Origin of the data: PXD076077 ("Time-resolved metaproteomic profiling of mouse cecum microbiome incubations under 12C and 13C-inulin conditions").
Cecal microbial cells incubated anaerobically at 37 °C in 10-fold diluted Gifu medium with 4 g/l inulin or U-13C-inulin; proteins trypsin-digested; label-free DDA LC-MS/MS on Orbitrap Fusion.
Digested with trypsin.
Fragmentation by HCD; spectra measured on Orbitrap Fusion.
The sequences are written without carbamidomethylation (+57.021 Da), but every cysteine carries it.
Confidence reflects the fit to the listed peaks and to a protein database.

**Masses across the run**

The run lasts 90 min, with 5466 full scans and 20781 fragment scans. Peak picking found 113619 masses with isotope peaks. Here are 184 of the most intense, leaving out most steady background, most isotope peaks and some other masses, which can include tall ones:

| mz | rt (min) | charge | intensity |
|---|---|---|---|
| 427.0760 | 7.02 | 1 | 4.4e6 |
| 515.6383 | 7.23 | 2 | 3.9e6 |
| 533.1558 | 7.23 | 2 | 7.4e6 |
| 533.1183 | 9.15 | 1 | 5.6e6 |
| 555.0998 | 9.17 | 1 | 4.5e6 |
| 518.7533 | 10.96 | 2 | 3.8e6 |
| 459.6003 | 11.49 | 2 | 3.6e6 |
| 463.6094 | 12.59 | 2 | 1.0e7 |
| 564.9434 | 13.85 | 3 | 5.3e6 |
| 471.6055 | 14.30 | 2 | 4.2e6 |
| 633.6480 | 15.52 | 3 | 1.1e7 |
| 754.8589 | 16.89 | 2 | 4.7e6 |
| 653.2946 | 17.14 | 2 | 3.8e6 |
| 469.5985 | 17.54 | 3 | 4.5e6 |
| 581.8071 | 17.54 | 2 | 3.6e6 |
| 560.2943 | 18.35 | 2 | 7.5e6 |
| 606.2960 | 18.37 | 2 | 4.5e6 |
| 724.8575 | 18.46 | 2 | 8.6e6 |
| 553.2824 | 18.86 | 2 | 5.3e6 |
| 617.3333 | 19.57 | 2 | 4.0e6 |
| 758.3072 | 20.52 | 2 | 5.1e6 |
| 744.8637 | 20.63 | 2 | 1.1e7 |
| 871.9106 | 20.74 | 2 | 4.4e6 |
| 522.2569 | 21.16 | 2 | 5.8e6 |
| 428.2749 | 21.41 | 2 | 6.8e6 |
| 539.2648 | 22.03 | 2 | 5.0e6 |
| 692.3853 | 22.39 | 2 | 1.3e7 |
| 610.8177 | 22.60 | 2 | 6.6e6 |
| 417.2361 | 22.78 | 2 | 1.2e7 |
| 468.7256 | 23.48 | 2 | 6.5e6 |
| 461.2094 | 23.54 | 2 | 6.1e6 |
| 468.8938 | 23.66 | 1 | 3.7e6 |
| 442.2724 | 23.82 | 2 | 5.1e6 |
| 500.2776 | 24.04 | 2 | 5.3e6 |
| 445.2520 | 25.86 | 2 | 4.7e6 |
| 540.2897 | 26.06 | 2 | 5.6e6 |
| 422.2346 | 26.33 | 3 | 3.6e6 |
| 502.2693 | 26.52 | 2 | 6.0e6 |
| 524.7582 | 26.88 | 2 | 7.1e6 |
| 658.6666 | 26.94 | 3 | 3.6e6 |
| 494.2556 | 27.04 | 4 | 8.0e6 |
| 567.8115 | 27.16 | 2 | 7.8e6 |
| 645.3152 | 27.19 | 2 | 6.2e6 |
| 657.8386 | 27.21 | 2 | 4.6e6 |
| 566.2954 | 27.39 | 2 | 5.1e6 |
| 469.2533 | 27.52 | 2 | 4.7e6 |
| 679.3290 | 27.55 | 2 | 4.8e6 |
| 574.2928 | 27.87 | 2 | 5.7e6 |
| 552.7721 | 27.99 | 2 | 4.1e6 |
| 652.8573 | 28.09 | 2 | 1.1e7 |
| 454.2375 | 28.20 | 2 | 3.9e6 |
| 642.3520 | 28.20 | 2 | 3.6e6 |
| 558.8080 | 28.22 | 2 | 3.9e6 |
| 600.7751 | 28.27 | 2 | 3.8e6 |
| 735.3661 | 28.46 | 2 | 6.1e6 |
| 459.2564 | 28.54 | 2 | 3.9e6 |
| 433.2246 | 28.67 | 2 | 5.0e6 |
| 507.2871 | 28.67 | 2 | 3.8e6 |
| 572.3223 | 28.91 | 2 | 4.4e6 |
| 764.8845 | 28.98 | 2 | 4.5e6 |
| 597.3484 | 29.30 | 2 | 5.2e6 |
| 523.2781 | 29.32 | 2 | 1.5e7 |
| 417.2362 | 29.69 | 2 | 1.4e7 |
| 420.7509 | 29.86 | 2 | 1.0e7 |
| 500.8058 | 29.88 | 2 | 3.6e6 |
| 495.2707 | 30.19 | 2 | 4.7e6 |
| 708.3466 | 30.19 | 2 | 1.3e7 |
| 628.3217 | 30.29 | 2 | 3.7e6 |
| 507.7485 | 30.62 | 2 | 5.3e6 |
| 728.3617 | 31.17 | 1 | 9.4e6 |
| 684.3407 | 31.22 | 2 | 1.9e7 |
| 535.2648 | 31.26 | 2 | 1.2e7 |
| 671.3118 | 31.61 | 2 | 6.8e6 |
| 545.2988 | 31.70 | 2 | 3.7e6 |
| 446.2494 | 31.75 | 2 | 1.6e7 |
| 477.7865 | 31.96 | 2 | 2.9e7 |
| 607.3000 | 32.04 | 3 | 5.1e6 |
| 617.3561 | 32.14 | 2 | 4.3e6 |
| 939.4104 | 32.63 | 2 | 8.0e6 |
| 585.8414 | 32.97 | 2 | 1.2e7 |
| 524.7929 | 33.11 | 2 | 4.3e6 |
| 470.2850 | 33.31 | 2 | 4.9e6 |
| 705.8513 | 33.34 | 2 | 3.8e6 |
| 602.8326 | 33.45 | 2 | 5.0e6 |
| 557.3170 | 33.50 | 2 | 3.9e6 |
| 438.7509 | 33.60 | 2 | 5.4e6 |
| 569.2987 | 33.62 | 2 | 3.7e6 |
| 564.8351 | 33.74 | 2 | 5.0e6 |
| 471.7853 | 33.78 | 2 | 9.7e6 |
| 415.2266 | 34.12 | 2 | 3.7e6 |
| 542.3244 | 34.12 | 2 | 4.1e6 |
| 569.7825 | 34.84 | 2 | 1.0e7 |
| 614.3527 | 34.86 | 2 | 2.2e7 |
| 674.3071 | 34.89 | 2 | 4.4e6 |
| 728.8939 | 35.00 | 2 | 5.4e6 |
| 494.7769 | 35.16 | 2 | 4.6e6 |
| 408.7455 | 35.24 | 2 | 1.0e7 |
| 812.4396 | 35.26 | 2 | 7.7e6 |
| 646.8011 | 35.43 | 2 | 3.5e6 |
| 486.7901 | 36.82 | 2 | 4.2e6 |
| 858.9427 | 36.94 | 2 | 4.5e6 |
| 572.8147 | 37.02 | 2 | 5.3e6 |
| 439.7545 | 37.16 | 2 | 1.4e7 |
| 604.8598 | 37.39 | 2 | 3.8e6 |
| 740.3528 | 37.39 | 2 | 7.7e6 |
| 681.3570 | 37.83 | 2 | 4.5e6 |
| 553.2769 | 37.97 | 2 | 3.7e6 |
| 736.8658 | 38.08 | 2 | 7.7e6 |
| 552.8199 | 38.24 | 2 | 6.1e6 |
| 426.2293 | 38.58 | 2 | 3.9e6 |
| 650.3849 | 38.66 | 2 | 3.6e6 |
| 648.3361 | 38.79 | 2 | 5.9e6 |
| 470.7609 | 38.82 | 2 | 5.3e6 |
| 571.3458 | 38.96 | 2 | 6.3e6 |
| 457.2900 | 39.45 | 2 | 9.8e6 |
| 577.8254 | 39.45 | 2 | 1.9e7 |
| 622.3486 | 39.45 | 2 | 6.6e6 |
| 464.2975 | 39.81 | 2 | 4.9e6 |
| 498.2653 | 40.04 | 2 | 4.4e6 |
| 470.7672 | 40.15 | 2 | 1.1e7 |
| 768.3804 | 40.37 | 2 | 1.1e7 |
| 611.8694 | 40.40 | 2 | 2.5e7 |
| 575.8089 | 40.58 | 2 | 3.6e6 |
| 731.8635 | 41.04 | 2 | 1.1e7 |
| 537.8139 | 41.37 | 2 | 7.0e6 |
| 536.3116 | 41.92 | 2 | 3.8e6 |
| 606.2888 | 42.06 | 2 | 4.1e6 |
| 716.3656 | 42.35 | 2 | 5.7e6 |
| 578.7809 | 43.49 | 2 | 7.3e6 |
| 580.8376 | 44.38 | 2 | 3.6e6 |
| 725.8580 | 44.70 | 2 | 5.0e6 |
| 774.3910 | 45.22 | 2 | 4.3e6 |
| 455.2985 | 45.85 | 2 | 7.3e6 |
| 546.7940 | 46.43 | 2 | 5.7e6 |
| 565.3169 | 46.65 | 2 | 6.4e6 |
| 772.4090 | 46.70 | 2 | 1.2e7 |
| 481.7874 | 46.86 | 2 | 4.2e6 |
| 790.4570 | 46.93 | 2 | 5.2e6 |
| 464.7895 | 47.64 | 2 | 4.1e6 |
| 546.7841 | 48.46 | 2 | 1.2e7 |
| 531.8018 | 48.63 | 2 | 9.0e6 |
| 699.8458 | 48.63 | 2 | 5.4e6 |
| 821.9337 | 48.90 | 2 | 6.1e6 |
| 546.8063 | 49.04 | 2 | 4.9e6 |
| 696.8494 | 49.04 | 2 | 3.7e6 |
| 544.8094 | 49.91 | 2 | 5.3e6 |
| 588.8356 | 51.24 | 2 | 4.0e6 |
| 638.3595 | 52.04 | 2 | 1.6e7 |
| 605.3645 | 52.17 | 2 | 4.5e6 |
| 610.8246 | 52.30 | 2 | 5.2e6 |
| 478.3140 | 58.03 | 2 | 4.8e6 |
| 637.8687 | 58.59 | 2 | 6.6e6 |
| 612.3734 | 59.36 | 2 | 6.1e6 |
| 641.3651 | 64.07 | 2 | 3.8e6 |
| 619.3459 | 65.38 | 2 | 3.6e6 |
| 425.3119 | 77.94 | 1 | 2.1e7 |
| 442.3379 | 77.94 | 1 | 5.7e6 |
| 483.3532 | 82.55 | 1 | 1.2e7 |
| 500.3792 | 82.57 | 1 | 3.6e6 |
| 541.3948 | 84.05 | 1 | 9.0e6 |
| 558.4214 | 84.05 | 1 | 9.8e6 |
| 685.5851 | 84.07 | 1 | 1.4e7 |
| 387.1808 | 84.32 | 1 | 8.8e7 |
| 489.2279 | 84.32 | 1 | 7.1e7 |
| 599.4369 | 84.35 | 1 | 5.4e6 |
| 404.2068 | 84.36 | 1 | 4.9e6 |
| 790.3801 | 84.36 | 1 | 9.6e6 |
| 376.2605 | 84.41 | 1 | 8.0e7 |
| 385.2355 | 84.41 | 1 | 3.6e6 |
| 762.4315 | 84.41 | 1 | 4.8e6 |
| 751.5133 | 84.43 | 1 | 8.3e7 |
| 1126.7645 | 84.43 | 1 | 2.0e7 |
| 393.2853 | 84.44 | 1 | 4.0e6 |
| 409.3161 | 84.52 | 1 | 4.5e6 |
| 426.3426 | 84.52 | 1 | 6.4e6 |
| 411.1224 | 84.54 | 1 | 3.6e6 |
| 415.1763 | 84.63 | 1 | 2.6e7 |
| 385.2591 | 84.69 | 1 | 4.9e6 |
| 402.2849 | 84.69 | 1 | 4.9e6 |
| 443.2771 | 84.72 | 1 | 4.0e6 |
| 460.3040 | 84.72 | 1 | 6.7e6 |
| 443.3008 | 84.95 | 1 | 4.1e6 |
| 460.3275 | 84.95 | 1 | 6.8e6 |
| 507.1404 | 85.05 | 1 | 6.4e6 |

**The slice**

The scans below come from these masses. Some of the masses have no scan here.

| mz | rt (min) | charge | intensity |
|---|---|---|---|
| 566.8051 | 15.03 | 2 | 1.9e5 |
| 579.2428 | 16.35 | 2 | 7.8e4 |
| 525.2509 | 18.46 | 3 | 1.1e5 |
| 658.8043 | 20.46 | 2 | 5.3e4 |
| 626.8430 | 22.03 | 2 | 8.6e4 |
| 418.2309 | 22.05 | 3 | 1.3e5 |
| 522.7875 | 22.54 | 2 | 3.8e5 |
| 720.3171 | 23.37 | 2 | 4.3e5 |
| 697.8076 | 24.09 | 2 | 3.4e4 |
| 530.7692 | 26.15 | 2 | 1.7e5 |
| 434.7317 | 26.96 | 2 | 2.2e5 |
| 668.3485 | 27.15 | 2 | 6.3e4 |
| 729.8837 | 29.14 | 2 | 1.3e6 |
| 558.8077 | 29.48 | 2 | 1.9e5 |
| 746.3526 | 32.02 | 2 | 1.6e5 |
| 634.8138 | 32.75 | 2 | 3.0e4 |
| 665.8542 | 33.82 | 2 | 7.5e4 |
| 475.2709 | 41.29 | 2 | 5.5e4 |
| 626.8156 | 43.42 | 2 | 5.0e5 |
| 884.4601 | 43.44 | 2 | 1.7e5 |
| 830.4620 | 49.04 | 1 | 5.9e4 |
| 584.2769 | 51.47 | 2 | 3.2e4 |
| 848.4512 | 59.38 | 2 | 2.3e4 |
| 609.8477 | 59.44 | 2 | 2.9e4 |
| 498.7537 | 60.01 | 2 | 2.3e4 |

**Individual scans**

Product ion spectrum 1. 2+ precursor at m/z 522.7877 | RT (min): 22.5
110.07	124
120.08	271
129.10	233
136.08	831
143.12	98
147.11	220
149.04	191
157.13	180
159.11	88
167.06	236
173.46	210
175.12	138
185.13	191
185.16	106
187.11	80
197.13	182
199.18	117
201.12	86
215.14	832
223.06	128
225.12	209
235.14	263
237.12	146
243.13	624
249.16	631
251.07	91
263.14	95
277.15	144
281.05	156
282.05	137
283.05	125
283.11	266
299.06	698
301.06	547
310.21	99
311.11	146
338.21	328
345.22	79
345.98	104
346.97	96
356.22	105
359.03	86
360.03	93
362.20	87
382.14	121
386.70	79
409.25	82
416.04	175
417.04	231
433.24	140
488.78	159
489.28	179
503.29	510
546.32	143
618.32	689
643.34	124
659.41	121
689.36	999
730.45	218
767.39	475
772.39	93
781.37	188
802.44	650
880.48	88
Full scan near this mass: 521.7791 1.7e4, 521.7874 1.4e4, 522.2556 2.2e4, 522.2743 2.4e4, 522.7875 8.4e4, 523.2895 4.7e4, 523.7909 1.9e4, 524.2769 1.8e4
Interpretation: ELLADGTVAR
Posterior probability: 98%
Also possible: none in contention
Assigned peaks: {"y1 +R": 175.12, "y3 +VA": 345.22, "y5 +GT": 503.29, "y6 +D": 618.32, "y7 +A": 689.36, "y8 +L": 802.44, "b2 +EL": 243.13, "b3 +L": 356.22, "b2-H2O": 225.12, "b3-H2O": 338.21, "b4-H2O": 409.25, "a2": 215.14}

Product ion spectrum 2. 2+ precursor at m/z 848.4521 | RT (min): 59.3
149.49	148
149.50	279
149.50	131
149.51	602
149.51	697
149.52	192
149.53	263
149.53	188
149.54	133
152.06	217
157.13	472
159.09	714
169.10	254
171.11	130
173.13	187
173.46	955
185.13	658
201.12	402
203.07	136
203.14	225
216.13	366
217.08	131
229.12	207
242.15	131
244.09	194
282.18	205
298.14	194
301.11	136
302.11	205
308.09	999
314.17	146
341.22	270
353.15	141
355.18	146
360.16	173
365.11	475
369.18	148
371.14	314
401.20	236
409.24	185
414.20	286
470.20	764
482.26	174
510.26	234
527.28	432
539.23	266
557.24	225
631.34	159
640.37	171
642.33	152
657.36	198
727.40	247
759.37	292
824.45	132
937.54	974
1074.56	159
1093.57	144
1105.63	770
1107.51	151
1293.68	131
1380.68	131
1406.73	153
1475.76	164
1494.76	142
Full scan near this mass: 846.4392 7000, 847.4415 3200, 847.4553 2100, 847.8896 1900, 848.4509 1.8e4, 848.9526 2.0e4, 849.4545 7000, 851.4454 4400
Interpretation: LAESKPTPLPAWDSLA
Posterior probability: 99%
Also possible: none in contention
Assigned peaks: {"y2 +LA": 203.14, "y7": 759.37, "b2 +LA": 185.13, "b3 +E": 314.17, "b4 +S": 401.20, "b7 +KPT": 727.40, "b8 +P": 824.45, "b9 +L": 937.54, "b11 +PA": 1105.63, "b13 +WD": 1406.73, "y14-NH3": 1494.76, "b14-H2O": 1475.76, "a2": 157.13, "internal LPA": 282.18, "internal PAW": 355.18, "internal PTPL": 409.24, "internal PAWD": 470.20, "internal PAWDS": 557.24, "Imm-W": 159.09}

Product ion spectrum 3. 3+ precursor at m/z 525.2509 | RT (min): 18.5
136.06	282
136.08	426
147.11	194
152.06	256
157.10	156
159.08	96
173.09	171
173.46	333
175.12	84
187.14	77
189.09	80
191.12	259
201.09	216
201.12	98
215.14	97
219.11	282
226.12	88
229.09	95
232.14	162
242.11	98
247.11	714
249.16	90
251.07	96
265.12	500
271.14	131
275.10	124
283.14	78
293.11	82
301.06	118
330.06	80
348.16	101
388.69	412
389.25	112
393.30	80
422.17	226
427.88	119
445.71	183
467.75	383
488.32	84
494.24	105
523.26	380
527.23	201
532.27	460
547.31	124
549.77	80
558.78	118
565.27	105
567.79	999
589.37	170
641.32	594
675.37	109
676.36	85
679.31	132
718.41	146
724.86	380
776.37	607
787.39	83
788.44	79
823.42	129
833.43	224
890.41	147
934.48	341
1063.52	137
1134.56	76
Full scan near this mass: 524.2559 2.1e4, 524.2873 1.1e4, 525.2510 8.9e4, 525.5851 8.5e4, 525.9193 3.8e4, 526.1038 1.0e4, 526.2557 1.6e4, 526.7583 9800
Interpretation: EYFAETDETVNKK
Posterior probability: 99%
Also possible: none in contention
Assigned peaks: {"y1 +K": 147.11, "y3 +NK": 389.25, "y4 +V": 488.32, "y5 +T": 589.37, "y6 +E": 718.41, "y7 +D": 833.43, "y8 +T": 934.48, "y8 2+": 467.75, "y9 +E": 1063.52, "y9 2+": 532.27, "y10 +A": 1134.56, "y10 2+": 567.79, "y11 2+ +F": 641.32, "y11 3+": 427.88, "b2 +EY": 293.11, "y9-H2O 2+": 523.26, "y10-H2O 2+": 558.78, "b2-H2O": 275.10, "b3-H2O": 422.17, "a2": 265.12, "internal AE-CO": 173.09, "internal FA-CO": 191.12, "internal AE": 201.09, "internal TV": 201.12, "internal FA": 219.11, "internal FAE": 348.16, "Imm-Y": 136.08}
Probable second peptide in the scan: GVNPNAFDGR, charge 2, m/z 523.75; its peaks: b2 157.10, y1 175.12, y2 232.14, b3 271.14, y4 494.24, y5 565.27, y6 679.31, y7 776.37, y8 890.41

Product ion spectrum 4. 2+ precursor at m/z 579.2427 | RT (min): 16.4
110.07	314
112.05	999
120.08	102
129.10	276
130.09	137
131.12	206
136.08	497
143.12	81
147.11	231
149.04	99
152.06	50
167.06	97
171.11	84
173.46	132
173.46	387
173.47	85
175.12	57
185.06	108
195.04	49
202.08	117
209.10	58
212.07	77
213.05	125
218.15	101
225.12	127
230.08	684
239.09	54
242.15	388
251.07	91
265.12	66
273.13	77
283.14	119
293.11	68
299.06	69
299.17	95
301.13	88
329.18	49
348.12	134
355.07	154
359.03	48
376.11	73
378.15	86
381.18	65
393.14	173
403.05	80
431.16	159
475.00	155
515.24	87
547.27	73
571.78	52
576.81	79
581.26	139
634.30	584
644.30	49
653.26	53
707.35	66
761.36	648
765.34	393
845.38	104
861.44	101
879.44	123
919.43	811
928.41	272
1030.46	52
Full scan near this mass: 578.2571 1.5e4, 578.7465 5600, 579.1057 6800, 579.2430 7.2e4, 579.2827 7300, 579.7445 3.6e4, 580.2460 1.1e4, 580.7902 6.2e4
Interpretation: DNFM[+15.9949]SAEEAK
Posterior probability: 98%
Also possible: none in contention
Assigned peaks: {"y1 +K": 147.11, "y2 +A": 218.15, "y5 +AEE": 547.27, "y6 +S": 634.30, "y8 +FM[+15.9949]": 928.41, "b2 +DN": 230.08, "y1-H2O": 129.10, "y1-NH3": 130.09, "y3-H2O": 329.18, "b2-H2O": 212.07, "b2-NH3": 213.05, "a2": 202.08, "Imm-F": 120.08}

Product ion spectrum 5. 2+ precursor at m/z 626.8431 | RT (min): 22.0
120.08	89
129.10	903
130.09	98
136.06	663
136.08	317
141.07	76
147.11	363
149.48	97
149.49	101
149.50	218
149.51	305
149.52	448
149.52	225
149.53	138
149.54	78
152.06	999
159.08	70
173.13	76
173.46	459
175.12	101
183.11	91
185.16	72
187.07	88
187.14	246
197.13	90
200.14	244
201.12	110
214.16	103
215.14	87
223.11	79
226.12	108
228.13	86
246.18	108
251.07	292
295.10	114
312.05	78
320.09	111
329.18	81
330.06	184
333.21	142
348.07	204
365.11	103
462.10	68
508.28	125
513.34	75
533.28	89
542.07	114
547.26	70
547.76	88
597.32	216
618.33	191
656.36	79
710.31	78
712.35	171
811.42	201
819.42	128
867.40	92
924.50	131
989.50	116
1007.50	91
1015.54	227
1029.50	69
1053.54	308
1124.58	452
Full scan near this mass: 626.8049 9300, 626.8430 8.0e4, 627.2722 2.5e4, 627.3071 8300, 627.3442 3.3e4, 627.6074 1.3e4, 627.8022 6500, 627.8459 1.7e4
Interpretation: KAELIDYSSVK
Posterior probability: 99%
Also possible: none in contention
Assigned peaks: {"y1 +K": 147.11, "y2 +V": 246.18, "y3 +S": 333.21, "y7": 811.42, "y8 +L": 924.50, "y9 +E": 1053.54, "y10 +A": 1124.58, "b2 +KA": 200.14, "b3 +E": 329.18, "b9": 1007.50, "y1-H2O": 129.10, "y1-NH3": 130.09, "b2-NH3": 183.11, "b9-H2O": 989.50, "p-NH3 2+": 618.33, "Imm-Y": 136.08}

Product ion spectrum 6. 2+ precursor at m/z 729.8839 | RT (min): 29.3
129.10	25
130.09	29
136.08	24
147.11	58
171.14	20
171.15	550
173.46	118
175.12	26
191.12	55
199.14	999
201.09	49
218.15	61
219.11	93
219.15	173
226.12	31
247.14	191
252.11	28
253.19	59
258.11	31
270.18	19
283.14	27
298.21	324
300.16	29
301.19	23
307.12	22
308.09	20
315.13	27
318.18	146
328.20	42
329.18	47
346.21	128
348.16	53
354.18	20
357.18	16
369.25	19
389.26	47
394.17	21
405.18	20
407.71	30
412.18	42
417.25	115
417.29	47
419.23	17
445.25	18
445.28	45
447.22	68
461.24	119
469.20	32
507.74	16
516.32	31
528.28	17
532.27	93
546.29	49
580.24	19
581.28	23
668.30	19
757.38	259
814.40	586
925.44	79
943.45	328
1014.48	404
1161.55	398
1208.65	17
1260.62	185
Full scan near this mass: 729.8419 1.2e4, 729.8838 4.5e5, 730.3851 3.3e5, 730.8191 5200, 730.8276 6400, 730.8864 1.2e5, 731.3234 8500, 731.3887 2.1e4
Interpretation: VVVFAEGPQADQAK
Posterior probability: 99%
Also possible: none in contention
Assigned peaks: {"y1 +K": 147.11, "y2 +A": 218.15, "y3 +Q": 346.21, "y4 +D": 461.24, "y5 +A": 532.27, "y7 +PQ": 757.38, "y8 +G": 814.40, "y8 2+": 407.71, "y9 +E": 943.45, "y10 +A": 1014.48, "y10 2+": 507.74, "y11 +F": 1161.55, "y11 2+": 581.28, "y12 +V": 1260.62, "b2 +VV": 199.14, "b3 +V": 298.21, "b4 +F": 445.28, "b5 +A": 516.32, "y1-H2O": 129.10, "y1-NH3": 130.09, "y3-H2O": 328.20, "y3-NH3": 329.18, "y9-H2O": 925.44, "a2": 171.15, "a4": 417.29, "internal FA-CO": 191.12, "internal AE": 201.09, "internal FA": 219.11, "internal VF-CO": 219.15, "internal PQ": 226.12, "internal VF": 247.14, "internal AEG": 258.11, "internal GPQ": 283.14, "internal QAD": 315.13, "internal VFA": 318.18, "internal FAE": 348.16, "internal GPQA": 354.18, "internal FAEG": 405.18, "internal EGPQ": 412.18, "internal VVFA": 417.25, "internal VFAE": 447.22}

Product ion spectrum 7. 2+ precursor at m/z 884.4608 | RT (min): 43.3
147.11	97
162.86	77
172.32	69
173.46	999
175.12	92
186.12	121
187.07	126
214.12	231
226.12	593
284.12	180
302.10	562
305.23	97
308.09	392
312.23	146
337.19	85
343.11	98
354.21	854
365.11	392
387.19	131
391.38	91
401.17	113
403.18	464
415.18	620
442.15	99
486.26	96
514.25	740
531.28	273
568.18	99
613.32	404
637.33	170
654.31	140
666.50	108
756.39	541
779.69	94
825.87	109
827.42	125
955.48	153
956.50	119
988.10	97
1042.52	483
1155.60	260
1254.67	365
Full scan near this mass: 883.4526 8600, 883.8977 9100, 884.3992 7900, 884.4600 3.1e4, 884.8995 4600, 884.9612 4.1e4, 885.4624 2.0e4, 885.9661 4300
Interpretation: DADLVVISAGAPQKPGET
Posterior probability: 99%
Also possible: none in contention
Assigned peaks: {"y4": 403.18, "y5 +K": 531.28, "y7 +PQ": 756.39, "y8 +A": 827.42, "y10 +AG": 955.48, "y11 +S": 1042.52, "y12 +I": 1155.60, "y13 +V": 1254.67, "b2 +DA": 187.07, "b3 +D": 302.10, "b4 +L": 415.18, "b5 +V": 514.25, "b6 +V": 613.32, "a4": 387.19, "a5": 486.26, "internal PQ": 226.12, "internal PGE": 284.12, "internal LVV": 312.23, "internal PQK": 354.21, "internal PQKPGE": 637.33}

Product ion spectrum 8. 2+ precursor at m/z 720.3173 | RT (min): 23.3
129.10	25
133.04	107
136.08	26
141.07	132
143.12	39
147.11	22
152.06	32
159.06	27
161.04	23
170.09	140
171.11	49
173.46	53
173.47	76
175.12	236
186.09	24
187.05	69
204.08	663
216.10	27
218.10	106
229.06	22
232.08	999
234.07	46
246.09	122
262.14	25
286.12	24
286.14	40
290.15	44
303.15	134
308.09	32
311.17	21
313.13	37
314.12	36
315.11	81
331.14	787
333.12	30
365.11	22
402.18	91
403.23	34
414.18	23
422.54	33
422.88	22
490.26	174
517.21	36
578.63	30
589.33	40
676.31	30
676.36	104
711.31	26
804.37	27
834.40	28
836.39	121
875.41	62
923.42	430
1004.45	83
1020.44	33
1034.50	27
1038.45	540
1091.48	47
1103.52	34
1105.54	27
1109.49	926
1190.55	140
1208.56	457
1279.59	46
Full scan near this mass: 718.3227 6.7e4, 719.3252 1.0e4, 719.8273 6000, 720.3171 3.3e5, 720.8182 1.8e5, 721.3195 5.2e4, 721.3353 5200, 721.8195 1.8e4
Interpretation: CAVADSCSVSLDR
Posterior probability: 99%
Also possible: none in contention
Assigned peaks: {"y1 +R": 175.12, "y2 +D": 290.15, "y3 +L": 403.23, "y4 +S": 490.26, "y5 +V": 589.33, "y6 +S": 676.36, "y7 +C": 836.39, "y8 +S": 923.42, "y9 +D": 1038.45, "y10 +A": 1109.49, "y11 +V": 1208.56, "y12 +A": 1279.59, "b2 +CA": 232.08, "b3 +V": 331.14, "b4 +A": 402.18, "b5 +D": 517.21, "y9-H2O": 1020.44, "y10-H2O": 1091.48, "y11-H2O": 1190.55, "b3-H2O": 313.13, "a1": 133.04, "a2": 204.08, "a3": 303.15, "p-H2O 2+": 711.31, "internal AV-CO": 143.12, "internal AV": 171.11, "internal VAD": 286.14}

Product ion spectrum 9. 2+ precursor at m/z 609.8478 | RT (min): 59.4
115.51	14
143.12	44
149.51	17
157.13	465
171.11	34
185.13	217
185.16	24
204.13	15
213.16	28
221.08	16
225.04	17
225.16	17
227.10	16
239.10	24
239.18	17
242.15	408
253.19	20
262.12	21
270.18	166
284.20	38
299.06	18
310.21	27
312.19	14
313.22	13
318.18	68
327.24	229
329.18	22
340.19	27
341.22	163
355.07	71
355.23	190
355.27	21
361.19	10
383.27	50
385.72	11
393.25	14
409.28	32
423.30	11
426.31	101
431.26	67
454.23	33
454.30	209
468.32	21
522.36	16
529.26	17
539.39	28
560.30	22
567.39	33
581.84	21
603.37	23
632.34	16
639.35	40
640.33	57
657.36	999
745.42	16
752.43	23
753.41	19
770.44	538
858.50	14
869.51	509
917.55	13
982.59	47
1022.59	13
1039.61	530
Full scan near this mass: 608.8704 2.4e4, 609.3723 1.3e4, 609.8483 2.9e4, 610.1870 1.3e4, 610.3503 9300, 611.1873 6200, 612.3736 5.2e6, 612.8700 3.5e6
Interpretation: unknown

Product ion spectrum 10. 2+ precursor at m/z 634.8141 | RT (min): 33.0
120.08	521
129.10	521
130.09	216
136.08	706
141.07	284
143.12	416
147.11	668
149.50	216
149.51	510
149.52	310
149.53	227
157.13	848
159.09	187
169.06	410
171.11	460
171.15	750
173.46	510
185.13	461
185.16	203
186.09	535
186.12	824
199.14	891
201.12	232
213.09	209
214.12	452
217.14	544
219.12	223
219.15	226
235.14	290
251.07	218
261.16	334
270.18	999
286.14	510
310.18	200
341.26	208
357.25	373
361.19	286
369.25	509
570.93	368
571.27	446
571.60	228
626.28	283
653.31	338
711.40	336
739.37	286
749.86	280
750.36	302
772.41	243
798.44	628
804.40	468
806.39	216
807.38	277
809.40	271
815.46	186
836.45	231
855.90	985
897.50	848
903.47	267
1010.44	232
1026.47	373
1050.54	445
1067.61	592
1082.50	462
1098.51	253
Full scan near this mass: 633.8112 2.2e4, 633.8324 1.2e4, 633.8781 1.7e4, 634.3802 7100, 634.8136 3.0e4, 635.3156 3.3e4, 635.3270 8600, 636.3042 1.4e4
Interpretation: VADM[+15.9949]AYDIINK
Posterior probability: 70%
Also possible: another sequence or form, probability 30%
Assigned peaks: {"y1 +K": 147.11, "y2 +N": 261.16, "y7": 836.45, "y9 +DM[+15.9949]": 1098.51, "b2 +VA": 171.11, "b3 +D": 286.14, "y1-H2O": 129.10, "y1-NH3": 130.09, "a2": 143.12, "Imm-Y": 136.08}

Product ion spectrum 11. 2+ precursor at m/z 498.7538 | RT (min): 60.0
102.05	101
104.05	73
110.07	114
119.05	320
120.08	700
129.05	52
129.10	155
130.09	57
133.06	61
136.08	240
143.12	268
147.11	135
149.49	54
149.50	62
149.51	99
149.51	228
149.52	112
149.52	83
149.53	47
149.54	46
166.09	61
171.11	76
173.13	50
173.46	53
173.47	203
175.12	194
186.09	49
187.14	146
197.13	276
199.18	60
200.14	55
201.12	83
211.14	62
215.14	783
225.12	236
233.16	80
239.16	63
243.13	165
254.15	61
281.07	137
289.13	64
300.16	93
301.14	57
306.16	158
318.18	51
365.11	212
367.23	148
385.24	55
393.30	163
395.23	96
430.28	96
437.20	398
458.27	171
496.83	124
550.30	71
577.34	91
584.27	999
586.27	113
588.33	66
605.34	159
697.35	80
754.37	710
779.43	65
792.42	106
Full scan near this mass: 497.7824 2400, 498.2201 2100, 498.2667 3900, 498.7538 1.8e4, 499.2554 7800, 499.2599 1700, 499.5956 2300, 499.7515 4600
Interpretation: ELGLFMMR
Posterior probability: 99%
Also possible: none in contention
Assigned peaks: {"y1 +R": 175.12, "y2 +M": 306.16, "y3 +M": 437.20, "y4 +F": 584.27, "y5 +L": 697.35, "y6 +G": 754.37, "b2 +EL": 243.13, "b3 +G": 300.16, "y2-NH3": 289.13, "b2-H2O": 225.12, "b4-H2O": 395.23, "a1": 102.05, "a2": 215.14, "internal LG-CO": 143.12, "internal LG": 171.11, "internal GLF": 318.18, "Imm-M": 104.05, "Imm-F": 120.08}

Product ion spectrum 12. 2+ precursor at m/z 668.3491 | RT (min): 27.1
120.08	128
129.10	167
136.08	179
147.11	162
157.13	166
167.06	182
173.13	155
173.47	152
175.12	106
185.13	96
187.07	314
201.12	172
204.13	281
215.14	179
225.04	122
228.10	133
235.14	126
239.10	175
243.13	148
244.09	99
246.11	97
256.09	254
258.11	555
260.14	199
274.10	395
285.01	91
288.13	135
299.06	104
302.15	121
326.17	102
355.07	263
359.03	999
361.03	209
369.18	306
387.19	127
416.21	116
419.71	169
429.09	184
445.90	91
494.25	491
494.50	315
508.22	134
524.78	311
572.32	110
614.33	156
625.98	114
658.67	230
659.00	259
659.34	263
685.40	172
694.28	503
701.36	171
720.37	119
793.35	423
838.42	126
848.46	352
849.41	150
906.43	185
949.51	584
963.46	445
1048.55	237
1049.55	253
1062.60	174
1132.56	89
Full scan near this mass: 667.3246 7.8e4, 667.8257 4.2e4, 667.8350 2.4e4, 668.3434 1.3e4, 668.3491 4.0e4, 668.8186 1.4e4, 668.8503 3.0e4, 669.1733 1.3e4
Interpretation: DGTLTYLRPDGK
Posterior probability: 99%
Also possible: none in contention
Assigned peaks: {"y1 +K": 147.11, "y2 +G": 204.13, "y4 +PD": 416.21, "y5 +R": 572.32, "y6 +L": 685.40, "y7 +Y": 848.46, "y8 +T": 949.51, "y9 +L": 1062.60, "b3 +DGT": 274.10, "b4 +L": 387.19, "b10": 1132.56, "y1-H2O": 129.10, "b3-H2O": 256.09, "b4-H2O": 369.18, "a3": 246.11, "p-H2O 2+": 659.34, "Imm-Y": 136.08}
Probable second peptide in the scan: GEALGIVGESGCGK, charge 2, m/z 667.32; its peaks: b2 187.07, b3 258.11, y5 508.22, y7 694.28, y8 793.35, y9 906.43, y10 963.46

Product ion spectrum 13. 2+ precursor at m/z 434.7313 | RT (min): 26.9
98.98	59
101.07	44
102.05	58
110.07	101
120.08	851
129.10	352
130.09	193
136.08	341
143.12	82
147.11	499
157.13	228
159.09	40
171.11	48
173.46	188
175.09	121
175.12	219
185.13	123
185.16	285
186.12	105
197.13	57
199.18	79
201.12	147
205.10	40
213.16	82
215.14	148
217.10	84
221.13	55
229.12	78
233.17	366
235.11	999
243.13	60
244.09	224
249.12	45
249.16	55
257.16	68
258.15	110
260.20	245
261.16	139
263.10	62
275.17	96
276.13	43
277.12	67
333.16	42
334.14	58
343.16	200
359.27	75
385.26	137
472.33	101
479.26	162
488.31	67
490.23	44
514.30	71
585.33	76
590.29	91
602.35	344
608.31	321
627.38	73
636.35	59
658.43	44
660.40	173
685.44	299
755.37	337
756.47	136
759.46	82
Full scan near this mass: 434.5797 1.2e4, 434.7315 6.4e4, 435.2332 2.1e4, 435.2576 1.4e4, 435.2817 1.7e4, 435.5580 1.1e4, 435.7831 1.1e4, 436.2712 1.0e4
Interpretation: no peptide assigned

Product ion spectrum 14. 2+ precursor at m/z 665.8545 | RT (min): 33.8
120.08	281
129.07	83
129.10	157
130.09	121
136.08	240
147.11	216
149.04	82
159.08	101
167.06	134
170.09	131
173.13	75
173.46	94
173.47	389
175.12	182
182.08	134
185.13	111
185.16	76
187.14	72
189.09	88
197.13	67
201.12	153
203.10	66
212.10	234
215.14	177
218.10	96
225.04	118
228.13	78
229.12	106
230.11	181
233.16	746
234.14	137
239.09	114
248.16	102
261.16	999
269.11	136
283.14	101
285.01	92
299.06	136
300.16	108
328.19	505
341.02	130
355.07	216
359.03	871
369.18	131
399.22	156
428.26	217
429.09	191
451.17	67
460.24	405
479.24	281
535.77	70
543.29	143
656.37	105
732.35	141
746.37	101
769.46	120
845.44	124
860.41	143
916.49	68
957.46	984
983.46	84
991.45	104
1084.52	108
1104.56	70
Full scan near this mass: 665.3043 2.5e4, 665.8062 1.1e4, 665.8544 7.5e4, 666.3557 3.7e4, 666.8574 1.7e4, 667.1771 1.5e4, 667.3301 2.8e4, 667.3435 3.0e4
Interpretation: FLIPNASQPESK
Posterior probability: 98%
Also possible: none in contention
Assigned peaks: {"y1 +K": 147.11, "y2 +S": 234.14, "y4 +PE": 460.24, "y7 +ASQ": 746.37, "y8 +N": 860.41, "y9 +P": 957.46, "y9 2+": 479.24, "y10 2+ +I": 535.77, "b2 +FL": 261.16, "b6": 656.37, "y1-H2O": 129.10, "y1-NH3": 130.09, "a2": 233.16, "internal PNA": 283.14, "Imm-F": 120.08}

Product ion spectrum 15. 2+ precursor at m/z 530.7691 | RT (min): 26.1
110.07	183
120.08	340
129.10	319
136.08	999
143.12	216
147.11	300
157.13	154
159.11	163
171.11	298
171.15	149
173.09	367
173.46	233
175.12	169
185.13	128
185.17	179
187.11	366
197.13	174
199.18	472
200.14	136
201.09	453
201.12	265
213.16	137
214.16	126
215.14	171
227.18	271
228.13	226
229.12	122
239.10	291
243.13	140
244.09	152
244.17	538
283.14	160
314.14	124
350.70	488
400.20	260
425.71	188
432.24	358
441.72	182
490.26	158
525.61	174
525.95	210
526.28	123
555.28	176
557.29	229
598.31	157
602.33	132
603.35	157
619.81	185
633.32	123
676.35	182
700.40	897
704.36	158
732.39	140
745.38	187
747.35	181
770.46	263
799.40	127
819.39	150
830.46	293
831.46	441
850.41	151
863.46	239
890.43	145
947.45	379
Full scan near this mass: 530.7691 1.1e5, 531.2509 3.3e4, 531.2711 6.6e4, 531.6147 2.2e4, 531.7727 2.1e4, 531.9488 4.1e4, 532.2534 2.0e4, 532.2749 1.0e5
Interpretation: IGADFPTDPK
Posterior probability: 99%
Also possible: none in contention
Assigned peaks: {"y1 +K": 147.11, "y2 +P": 244.17, "y5 +PTD": 557.29, "y6 +F": 704.36, "y7 +D": 819.39, "y8 +A": 890.43, "y9 +G": 947.45, "b2 +IG": 171.11, "y1-H2O": 129.10, "a2": 143.12, "a3": 214.16, "Imm-F": 120.08}

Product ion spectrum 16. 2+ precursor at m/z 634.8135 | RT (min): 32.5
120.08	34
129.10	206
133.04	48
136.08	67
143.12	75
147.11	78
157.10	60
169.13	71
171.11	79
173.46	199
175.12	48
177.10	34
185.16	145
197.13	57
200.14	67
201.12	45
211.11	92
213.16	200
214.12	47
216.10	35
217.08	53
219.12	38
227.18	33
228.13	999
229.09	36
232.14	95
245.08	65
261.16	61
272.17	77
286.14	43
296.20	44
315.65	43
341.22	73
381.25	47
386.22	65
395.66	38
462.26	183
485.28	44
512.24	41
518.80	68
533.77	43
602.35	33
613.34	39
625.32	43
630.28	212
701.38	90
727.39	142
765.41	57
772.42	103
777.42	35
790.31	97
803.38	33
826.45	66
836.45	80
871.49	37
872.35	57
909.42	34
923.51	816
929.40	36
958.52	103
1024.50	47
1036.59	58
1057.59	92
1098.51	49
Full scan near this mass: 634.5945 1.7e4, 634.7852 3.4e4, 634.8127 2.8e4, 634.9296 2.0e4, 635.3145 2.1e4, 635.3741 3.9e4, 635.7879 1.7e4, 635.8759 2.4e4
Interpretation: VADM[+15.9949]AYDIINK
Posterior probability: 90%
Also possible: none in contention
Assigned peaks: {"y1 +K": 147.11, "y2 +N": 261.16, "y5 +DII": 602.35, "y6 +Y": 765.41, "y7 +A": 836.45, "y9 +DM[+15.9949]": 1098.51, "b2 +VA": 171.11, "b3 +D": 286.14, "y1-H2O": 129.10, "a2": 143.12, "Imm-Y": 136.08}

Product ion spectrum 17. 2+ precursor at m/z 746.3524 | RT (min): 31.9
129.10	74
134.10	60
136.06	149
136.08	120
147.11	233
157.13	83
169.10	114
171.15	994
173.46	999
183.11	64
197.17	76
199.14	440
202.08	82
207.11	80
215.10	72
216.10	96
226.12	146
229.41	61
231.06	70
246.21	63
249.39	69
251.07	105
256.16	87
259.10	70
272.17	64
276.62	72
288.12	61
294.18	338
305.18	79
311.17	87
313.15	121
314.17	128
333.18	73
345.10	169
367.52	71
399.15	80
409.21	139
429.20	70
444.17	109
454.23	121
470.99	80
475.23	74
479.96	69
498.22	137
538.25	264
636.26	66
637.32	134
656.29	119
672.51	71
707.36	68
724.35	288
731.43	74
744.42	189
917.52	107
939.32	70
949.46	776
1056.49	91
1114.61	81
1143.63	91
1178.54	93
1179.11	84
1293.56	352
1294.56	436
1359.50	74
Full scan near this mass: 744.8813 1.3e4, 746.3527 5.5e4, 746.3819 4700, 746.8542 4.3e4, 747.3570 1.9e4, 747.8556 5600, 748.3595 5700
Interpretation: VVDDNPQSVEDFK
Posterior probability: 99%
Also possible: none in contention
Assigned peaks: {"y1 +K": 147.11, "y2 +F": 294.18, "y3 +D": 409.21, "y4 +E": 538.25, "y5 +V": 637.32, "y6 +S": 724.35, "y8 +PQ": 949.46, "y8 2+": 475.23, "y10 +DN": 1178.54, "y11 +D": 1293.56, "b2 +VV": 199.14, "b3 +D": 314.17, "b4 +D": 429.20, "y1-H2O": 129.10, "a2": 171.15, "internal VD": 215.10, "internal QS": 216.10, "internal PQ": 226.12, "internal DD": 231.06, "internal PQS": 313.15, "internal DDN": 345.10, "internal VDDN": 444.17, "internal PQSVED": 656.29, "y11 iso1": 1294.56}

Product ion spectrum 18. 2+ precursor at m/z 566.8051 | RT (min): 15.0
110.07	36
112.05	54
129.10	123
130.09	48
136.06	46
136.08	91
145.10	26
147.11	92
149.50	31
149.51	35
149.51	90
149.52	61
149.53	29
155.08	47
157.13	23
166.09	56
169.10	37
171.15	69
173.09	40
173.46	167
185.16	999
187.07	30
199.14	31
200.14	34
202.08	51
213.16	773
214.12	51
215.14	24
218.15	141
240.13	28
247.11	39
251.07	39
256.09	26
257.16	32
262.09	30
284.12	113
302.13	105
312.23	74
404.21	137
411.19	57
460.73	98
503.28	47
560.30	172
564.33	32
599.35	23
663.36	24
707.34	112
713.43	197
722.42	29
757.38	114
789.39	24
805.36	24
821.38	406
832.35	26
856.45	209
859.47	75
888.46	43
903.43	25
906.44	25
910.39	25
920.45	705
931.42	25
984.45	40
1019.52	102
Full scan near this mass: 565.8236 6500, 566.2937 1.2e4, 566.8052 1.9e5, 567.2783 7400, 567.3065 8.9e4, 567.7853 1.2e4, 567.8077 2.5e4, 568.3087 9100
Interpretation: VVINM[+15.9949]GVGEAK
Posterior probability: 99%
Also possible: none in contention
Assigned peaks: {"y1 +K": 147.11, "y2 +A": 218.15, "y4 +GE": 404.21, "y5 +V": 503.28, "y6 +G": 560.30, "y7 +M[+15.9949]": 707.34, "y8 +N": 821.38, "y8 2+": 411.19, "b2 +VV": 199.14, "b3 +I": 312.23, "y1-H2O": 129.10, "y1-NH3": 130.09, "y2-H2O": 200.14, "y8-CH4SO": 757.38, "b8-CH4SO": 722.42, "a2": 171.15, "internal GVG": 214.12}

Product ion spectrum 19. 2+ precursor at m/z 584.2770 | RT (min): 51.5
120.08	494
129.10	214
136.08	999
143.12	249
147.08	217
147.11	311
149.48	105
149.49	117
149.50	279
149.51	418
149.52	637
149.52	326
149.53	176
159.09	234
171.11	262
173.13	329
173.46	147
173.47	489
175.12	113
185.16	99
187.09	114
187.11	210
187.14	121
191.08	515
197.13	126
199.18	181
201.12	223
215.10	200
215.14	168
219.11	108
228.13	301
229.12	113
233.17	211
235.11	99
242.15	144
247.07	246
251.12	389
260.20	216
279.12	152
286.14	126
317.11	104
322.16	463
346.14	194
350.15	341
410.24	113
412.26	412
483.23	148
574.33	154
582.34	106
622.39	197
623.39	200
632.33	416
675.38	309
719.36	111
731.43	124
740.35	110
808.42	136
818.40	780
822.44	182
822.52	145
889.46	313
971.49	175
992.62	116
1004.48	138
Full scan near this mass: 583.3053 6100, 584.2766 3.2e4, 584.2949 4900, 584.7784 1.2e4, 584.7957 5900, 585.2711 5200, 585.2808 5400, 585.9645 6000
Interpretation: YWWGEGELK
Posterior probability: 40%
Also possible: YWWGEGEIK, probability 40%; another sequence or form, probability 20%
Mass alone cannot separate the I and L versions.
Assigned peaks, taking the likeliest candidate: {"y1 +K": 147.11, "y2 +L": 260.20, "y6": 632.33, "y7 +W": 818.40, "y8 +W": 1004.48, "b2 +YW": 350.15, "y1-H2O": 129.10, "a2": 322.16, "Imm-Y": 136.08, "Imm-W": 159.09}

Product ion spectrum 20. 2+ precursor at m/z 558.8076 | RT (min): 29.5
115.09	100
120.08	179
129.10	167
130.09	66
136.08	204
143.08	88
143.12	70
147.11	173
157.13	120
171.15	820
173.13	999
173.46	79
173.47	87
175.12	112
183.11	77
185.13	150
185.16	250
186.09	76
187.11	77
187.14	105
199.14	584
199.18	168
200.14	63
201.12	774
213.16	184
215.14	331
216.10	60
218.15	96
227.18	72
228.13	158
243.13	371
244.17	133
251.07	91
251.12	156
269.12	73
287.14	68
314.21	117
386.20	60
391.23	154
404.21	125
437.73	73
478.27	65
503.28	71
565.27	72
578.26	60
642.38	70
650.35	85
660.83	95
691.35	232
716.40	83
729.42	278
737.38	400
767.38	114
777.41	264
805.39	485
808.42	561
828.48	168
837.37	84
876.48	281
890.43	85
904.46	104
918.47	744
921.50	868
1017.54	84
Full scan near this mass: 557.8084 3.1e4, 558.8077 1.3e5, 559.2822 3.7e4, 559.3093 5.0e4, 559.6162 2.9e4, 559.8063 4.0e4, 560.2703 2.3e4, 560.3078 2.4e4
Against scan 18, this peptide measures about 16.00 Da lighter. The peaks in common include scan 18's b2, y1, y2, y4 and y5. Moved by the same mass: scan 18's y7 to 691.35, y8 to 805.39.
Interpretation: VVINMGVGEAK
Posterior probability: 99%
Also possible: none in contention
Assigned peaks: {"y1 +K": 147.11, "y2 +A": 218.15, "y4 +GE": 404.21, "y5 +V": 503.28, "y7 +MG": 691.35, "y8 +N": 805.39, "y9 +I": 918.47, "y10 +V": 1017.54, "b2 +VV": 199.14, "y1-H2O": 129.10, "y1-NH3": 130.09, "y2-H2O": 200.14, "y2-NH3": 201.12, "y4-H2O": 386.20, "a2": 171.15}

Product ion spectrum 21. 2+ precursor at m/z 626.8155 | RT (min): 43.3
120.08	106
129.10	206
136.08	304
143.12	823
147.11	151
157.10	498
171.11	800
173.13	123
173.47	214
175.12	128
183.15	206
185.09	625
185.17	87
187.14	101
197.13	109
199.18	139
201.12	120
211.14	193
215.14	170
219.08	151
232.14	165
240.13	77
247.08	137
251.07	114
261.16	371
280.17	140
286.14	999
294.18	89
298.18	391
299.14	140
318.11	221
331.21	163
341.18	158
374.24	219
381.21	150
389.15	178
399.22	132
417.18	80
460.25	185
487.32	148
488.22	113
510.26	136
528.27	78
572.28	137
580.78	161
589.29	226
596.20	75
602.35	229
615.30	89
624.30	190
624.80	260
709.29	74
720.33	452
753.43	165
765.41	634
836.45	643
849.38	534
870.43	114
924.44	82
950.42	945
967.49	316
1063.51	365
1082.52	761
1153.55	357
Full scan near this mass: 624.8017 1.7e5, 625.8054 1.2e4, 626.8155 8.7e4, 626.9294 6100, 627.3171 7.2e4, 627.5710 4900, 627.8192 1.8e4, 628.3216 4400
Compared with scan 16, the neutral mass is about 16.00 Da lighter. The peaks in common include that scan's b2, b3, y1, y2, y5, y6 and y7. Shifted by that mass: scan 16's y9 to 1082.52.
Interpretation: VADMAYDIINK
Posterior probability: 99%
Also possible: none in contention
Assigned peaks: {"y1 +K": 147.11, "y2 +N": 261.16, "y3 +I": 374.24, "y4 +I": 487.32, "y5 +D": 602.35, "y6 +Y": 765.41, "y7 +A": 836.45, "y8 +M": 967.49, "y9 +D": 1082.52, "y10 +A": 1153.55, "b2 +VA": 171.11, "b3 +D": 286.14, "b4 +M": 417.18, "b5 +A": 488.22, "y1-H2O": 129.10, "a2": 143.12, "internal DM-CO": 219.08, "internal DM": 247.08, "internal ADM": 318.11, "internal ADMA": 389.15, "Imm-Y": 136.08}

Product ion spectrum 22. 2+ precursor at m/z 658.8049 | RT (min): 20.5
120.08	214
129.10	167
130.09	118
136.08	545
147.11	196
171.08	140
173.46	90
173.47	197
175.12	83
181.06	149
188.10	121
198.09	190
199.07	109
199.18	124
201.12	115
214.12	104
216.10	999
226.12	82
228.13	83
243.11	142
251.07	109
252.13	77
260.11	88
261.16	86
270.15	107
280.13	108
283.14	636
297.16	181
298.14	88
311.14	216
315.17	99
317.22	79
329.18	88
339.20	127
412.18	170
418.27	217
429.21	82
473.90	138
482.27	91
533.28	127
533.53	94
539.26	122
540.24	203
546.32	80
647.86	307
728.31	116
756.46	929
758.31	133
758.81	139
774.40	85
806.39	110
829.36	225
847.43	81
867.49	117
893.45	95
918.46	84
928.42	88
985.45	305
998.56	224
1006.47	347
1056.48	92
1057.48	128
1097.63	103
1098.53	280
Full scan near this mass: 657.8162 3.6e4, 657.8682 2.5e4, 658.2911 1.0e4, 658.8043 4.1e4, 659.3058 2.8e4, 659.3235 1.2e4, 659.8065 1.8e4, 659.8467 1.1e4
Interpretation: YFAETDETVNK
Posterior probability: 65%
Also possible: another sequence or form, probability 35%
Assigned peaks: {"y1 +K": 147.11, "y2 +N": 261.16, "y7": 806.39, "y9 +AE": 1006.47, "b2 +YF": 311.14, "y1-H2O": 129.10, "y1-NH3": 130.09, "a2": 283.14, "internal TVN-H2O": 297.16, "internal TVN": 315.17, "Imm-F": 120.08, "Imm-Y": 136.08}

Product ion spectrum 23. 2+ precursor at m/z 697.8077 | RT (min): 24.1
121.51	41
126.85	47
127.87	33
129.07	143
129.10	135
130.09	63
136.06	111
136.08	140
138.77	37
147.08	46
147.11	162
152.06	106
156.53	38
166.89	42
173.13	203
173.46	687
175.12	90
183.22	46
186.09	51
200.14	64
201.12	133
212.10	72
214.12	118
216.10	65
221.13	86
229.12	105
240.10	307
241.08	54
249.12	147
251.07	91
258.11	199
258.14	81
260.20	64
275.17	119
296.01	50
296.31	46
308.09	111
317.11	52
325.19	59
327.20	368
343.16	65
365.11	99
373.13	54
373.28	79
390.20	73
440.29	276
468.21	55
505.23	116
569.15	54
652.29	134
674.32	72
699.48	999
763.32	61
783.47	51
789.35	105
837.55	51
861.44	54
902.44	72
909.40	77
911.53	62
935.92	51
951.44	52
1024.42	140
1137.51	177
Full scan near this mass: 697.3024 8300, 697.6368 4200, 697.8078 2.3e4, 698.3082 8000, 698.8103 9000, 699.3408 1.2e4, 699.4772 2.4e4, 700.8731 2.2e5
Interpretation: EQLDEQFDDQK
Posterior probability: 99%
Also possible: none in contention
Assigned peaks: {"y1 +K": 147.11, "y2 +Q": 275.17, "y3 +D": 390.20, "y4 +D": 505.23, "y5 +F": 652.29, "y7 +EQ": 909.40, "y8 +D": 1024.42, "y9 +L": 1137.51, "b2 +EQ": 258.11, "y1-H2O": 129.10, "y1-NH3": 130.09, "y2-NH3": 258.14, "y6-NH3": 763.32, "b2-H2O": 240.10, "b2-NH3": 241.08, "b4-H2O": 468.21, "internal DEQ": 373.13}

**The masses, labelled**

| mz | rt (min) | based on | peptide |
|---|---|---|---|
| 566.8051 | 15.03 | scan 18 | VVINM[+15.9949]GVGEAK |
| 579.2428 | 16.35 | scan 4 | DNFM[+15.9949]SAEEAK |
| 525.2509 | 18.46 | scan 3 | EYFAETDETVNKK |
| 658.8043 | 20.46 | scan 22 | YFAETDETVNK (uncertain) |
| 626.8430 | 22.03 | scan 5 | KAELIDYSSVK |
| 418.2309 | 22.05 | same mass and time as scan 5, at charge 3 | KAELIDYSSVK |
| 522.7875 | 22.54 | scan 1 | ELLADGTVAR |
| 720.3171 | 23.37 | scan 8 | CAVADSCSVSLDR |
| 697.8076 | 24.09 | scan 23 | EQLDEQFDDQK |
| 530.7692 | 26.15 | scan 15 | IGADFPTDPK |
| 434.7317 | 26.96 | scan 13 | unassigned |
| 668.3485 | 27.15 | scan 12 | DGTLTYLRPDGK |
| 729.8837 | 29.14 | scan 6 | VVVFAEGPQADQAK |
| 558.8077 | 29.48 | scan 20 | VVINMGVGEAK |
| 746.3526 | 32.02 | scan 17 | VVDDNPQSVEDFK |
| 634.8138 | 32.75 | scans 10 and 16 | VADM[+15.9949]AYDIINK |
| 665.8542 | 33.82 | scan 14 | FLIPNASQPESK |
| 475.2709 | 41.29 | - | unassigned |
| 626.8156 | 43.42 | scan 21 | VADMAYDIINK |
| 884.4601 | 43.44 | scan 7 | DADLVVISAGAPQKPGET |
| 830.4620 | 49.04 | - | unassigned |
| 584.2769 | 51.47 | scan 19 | YWWGEGELK (only a guess) |
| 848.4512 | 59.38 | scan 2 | LAESKPTPLPAWDSLA |
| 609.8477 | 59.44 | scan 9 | unassigned |
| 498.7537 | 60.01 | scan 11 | ELGLFMMR |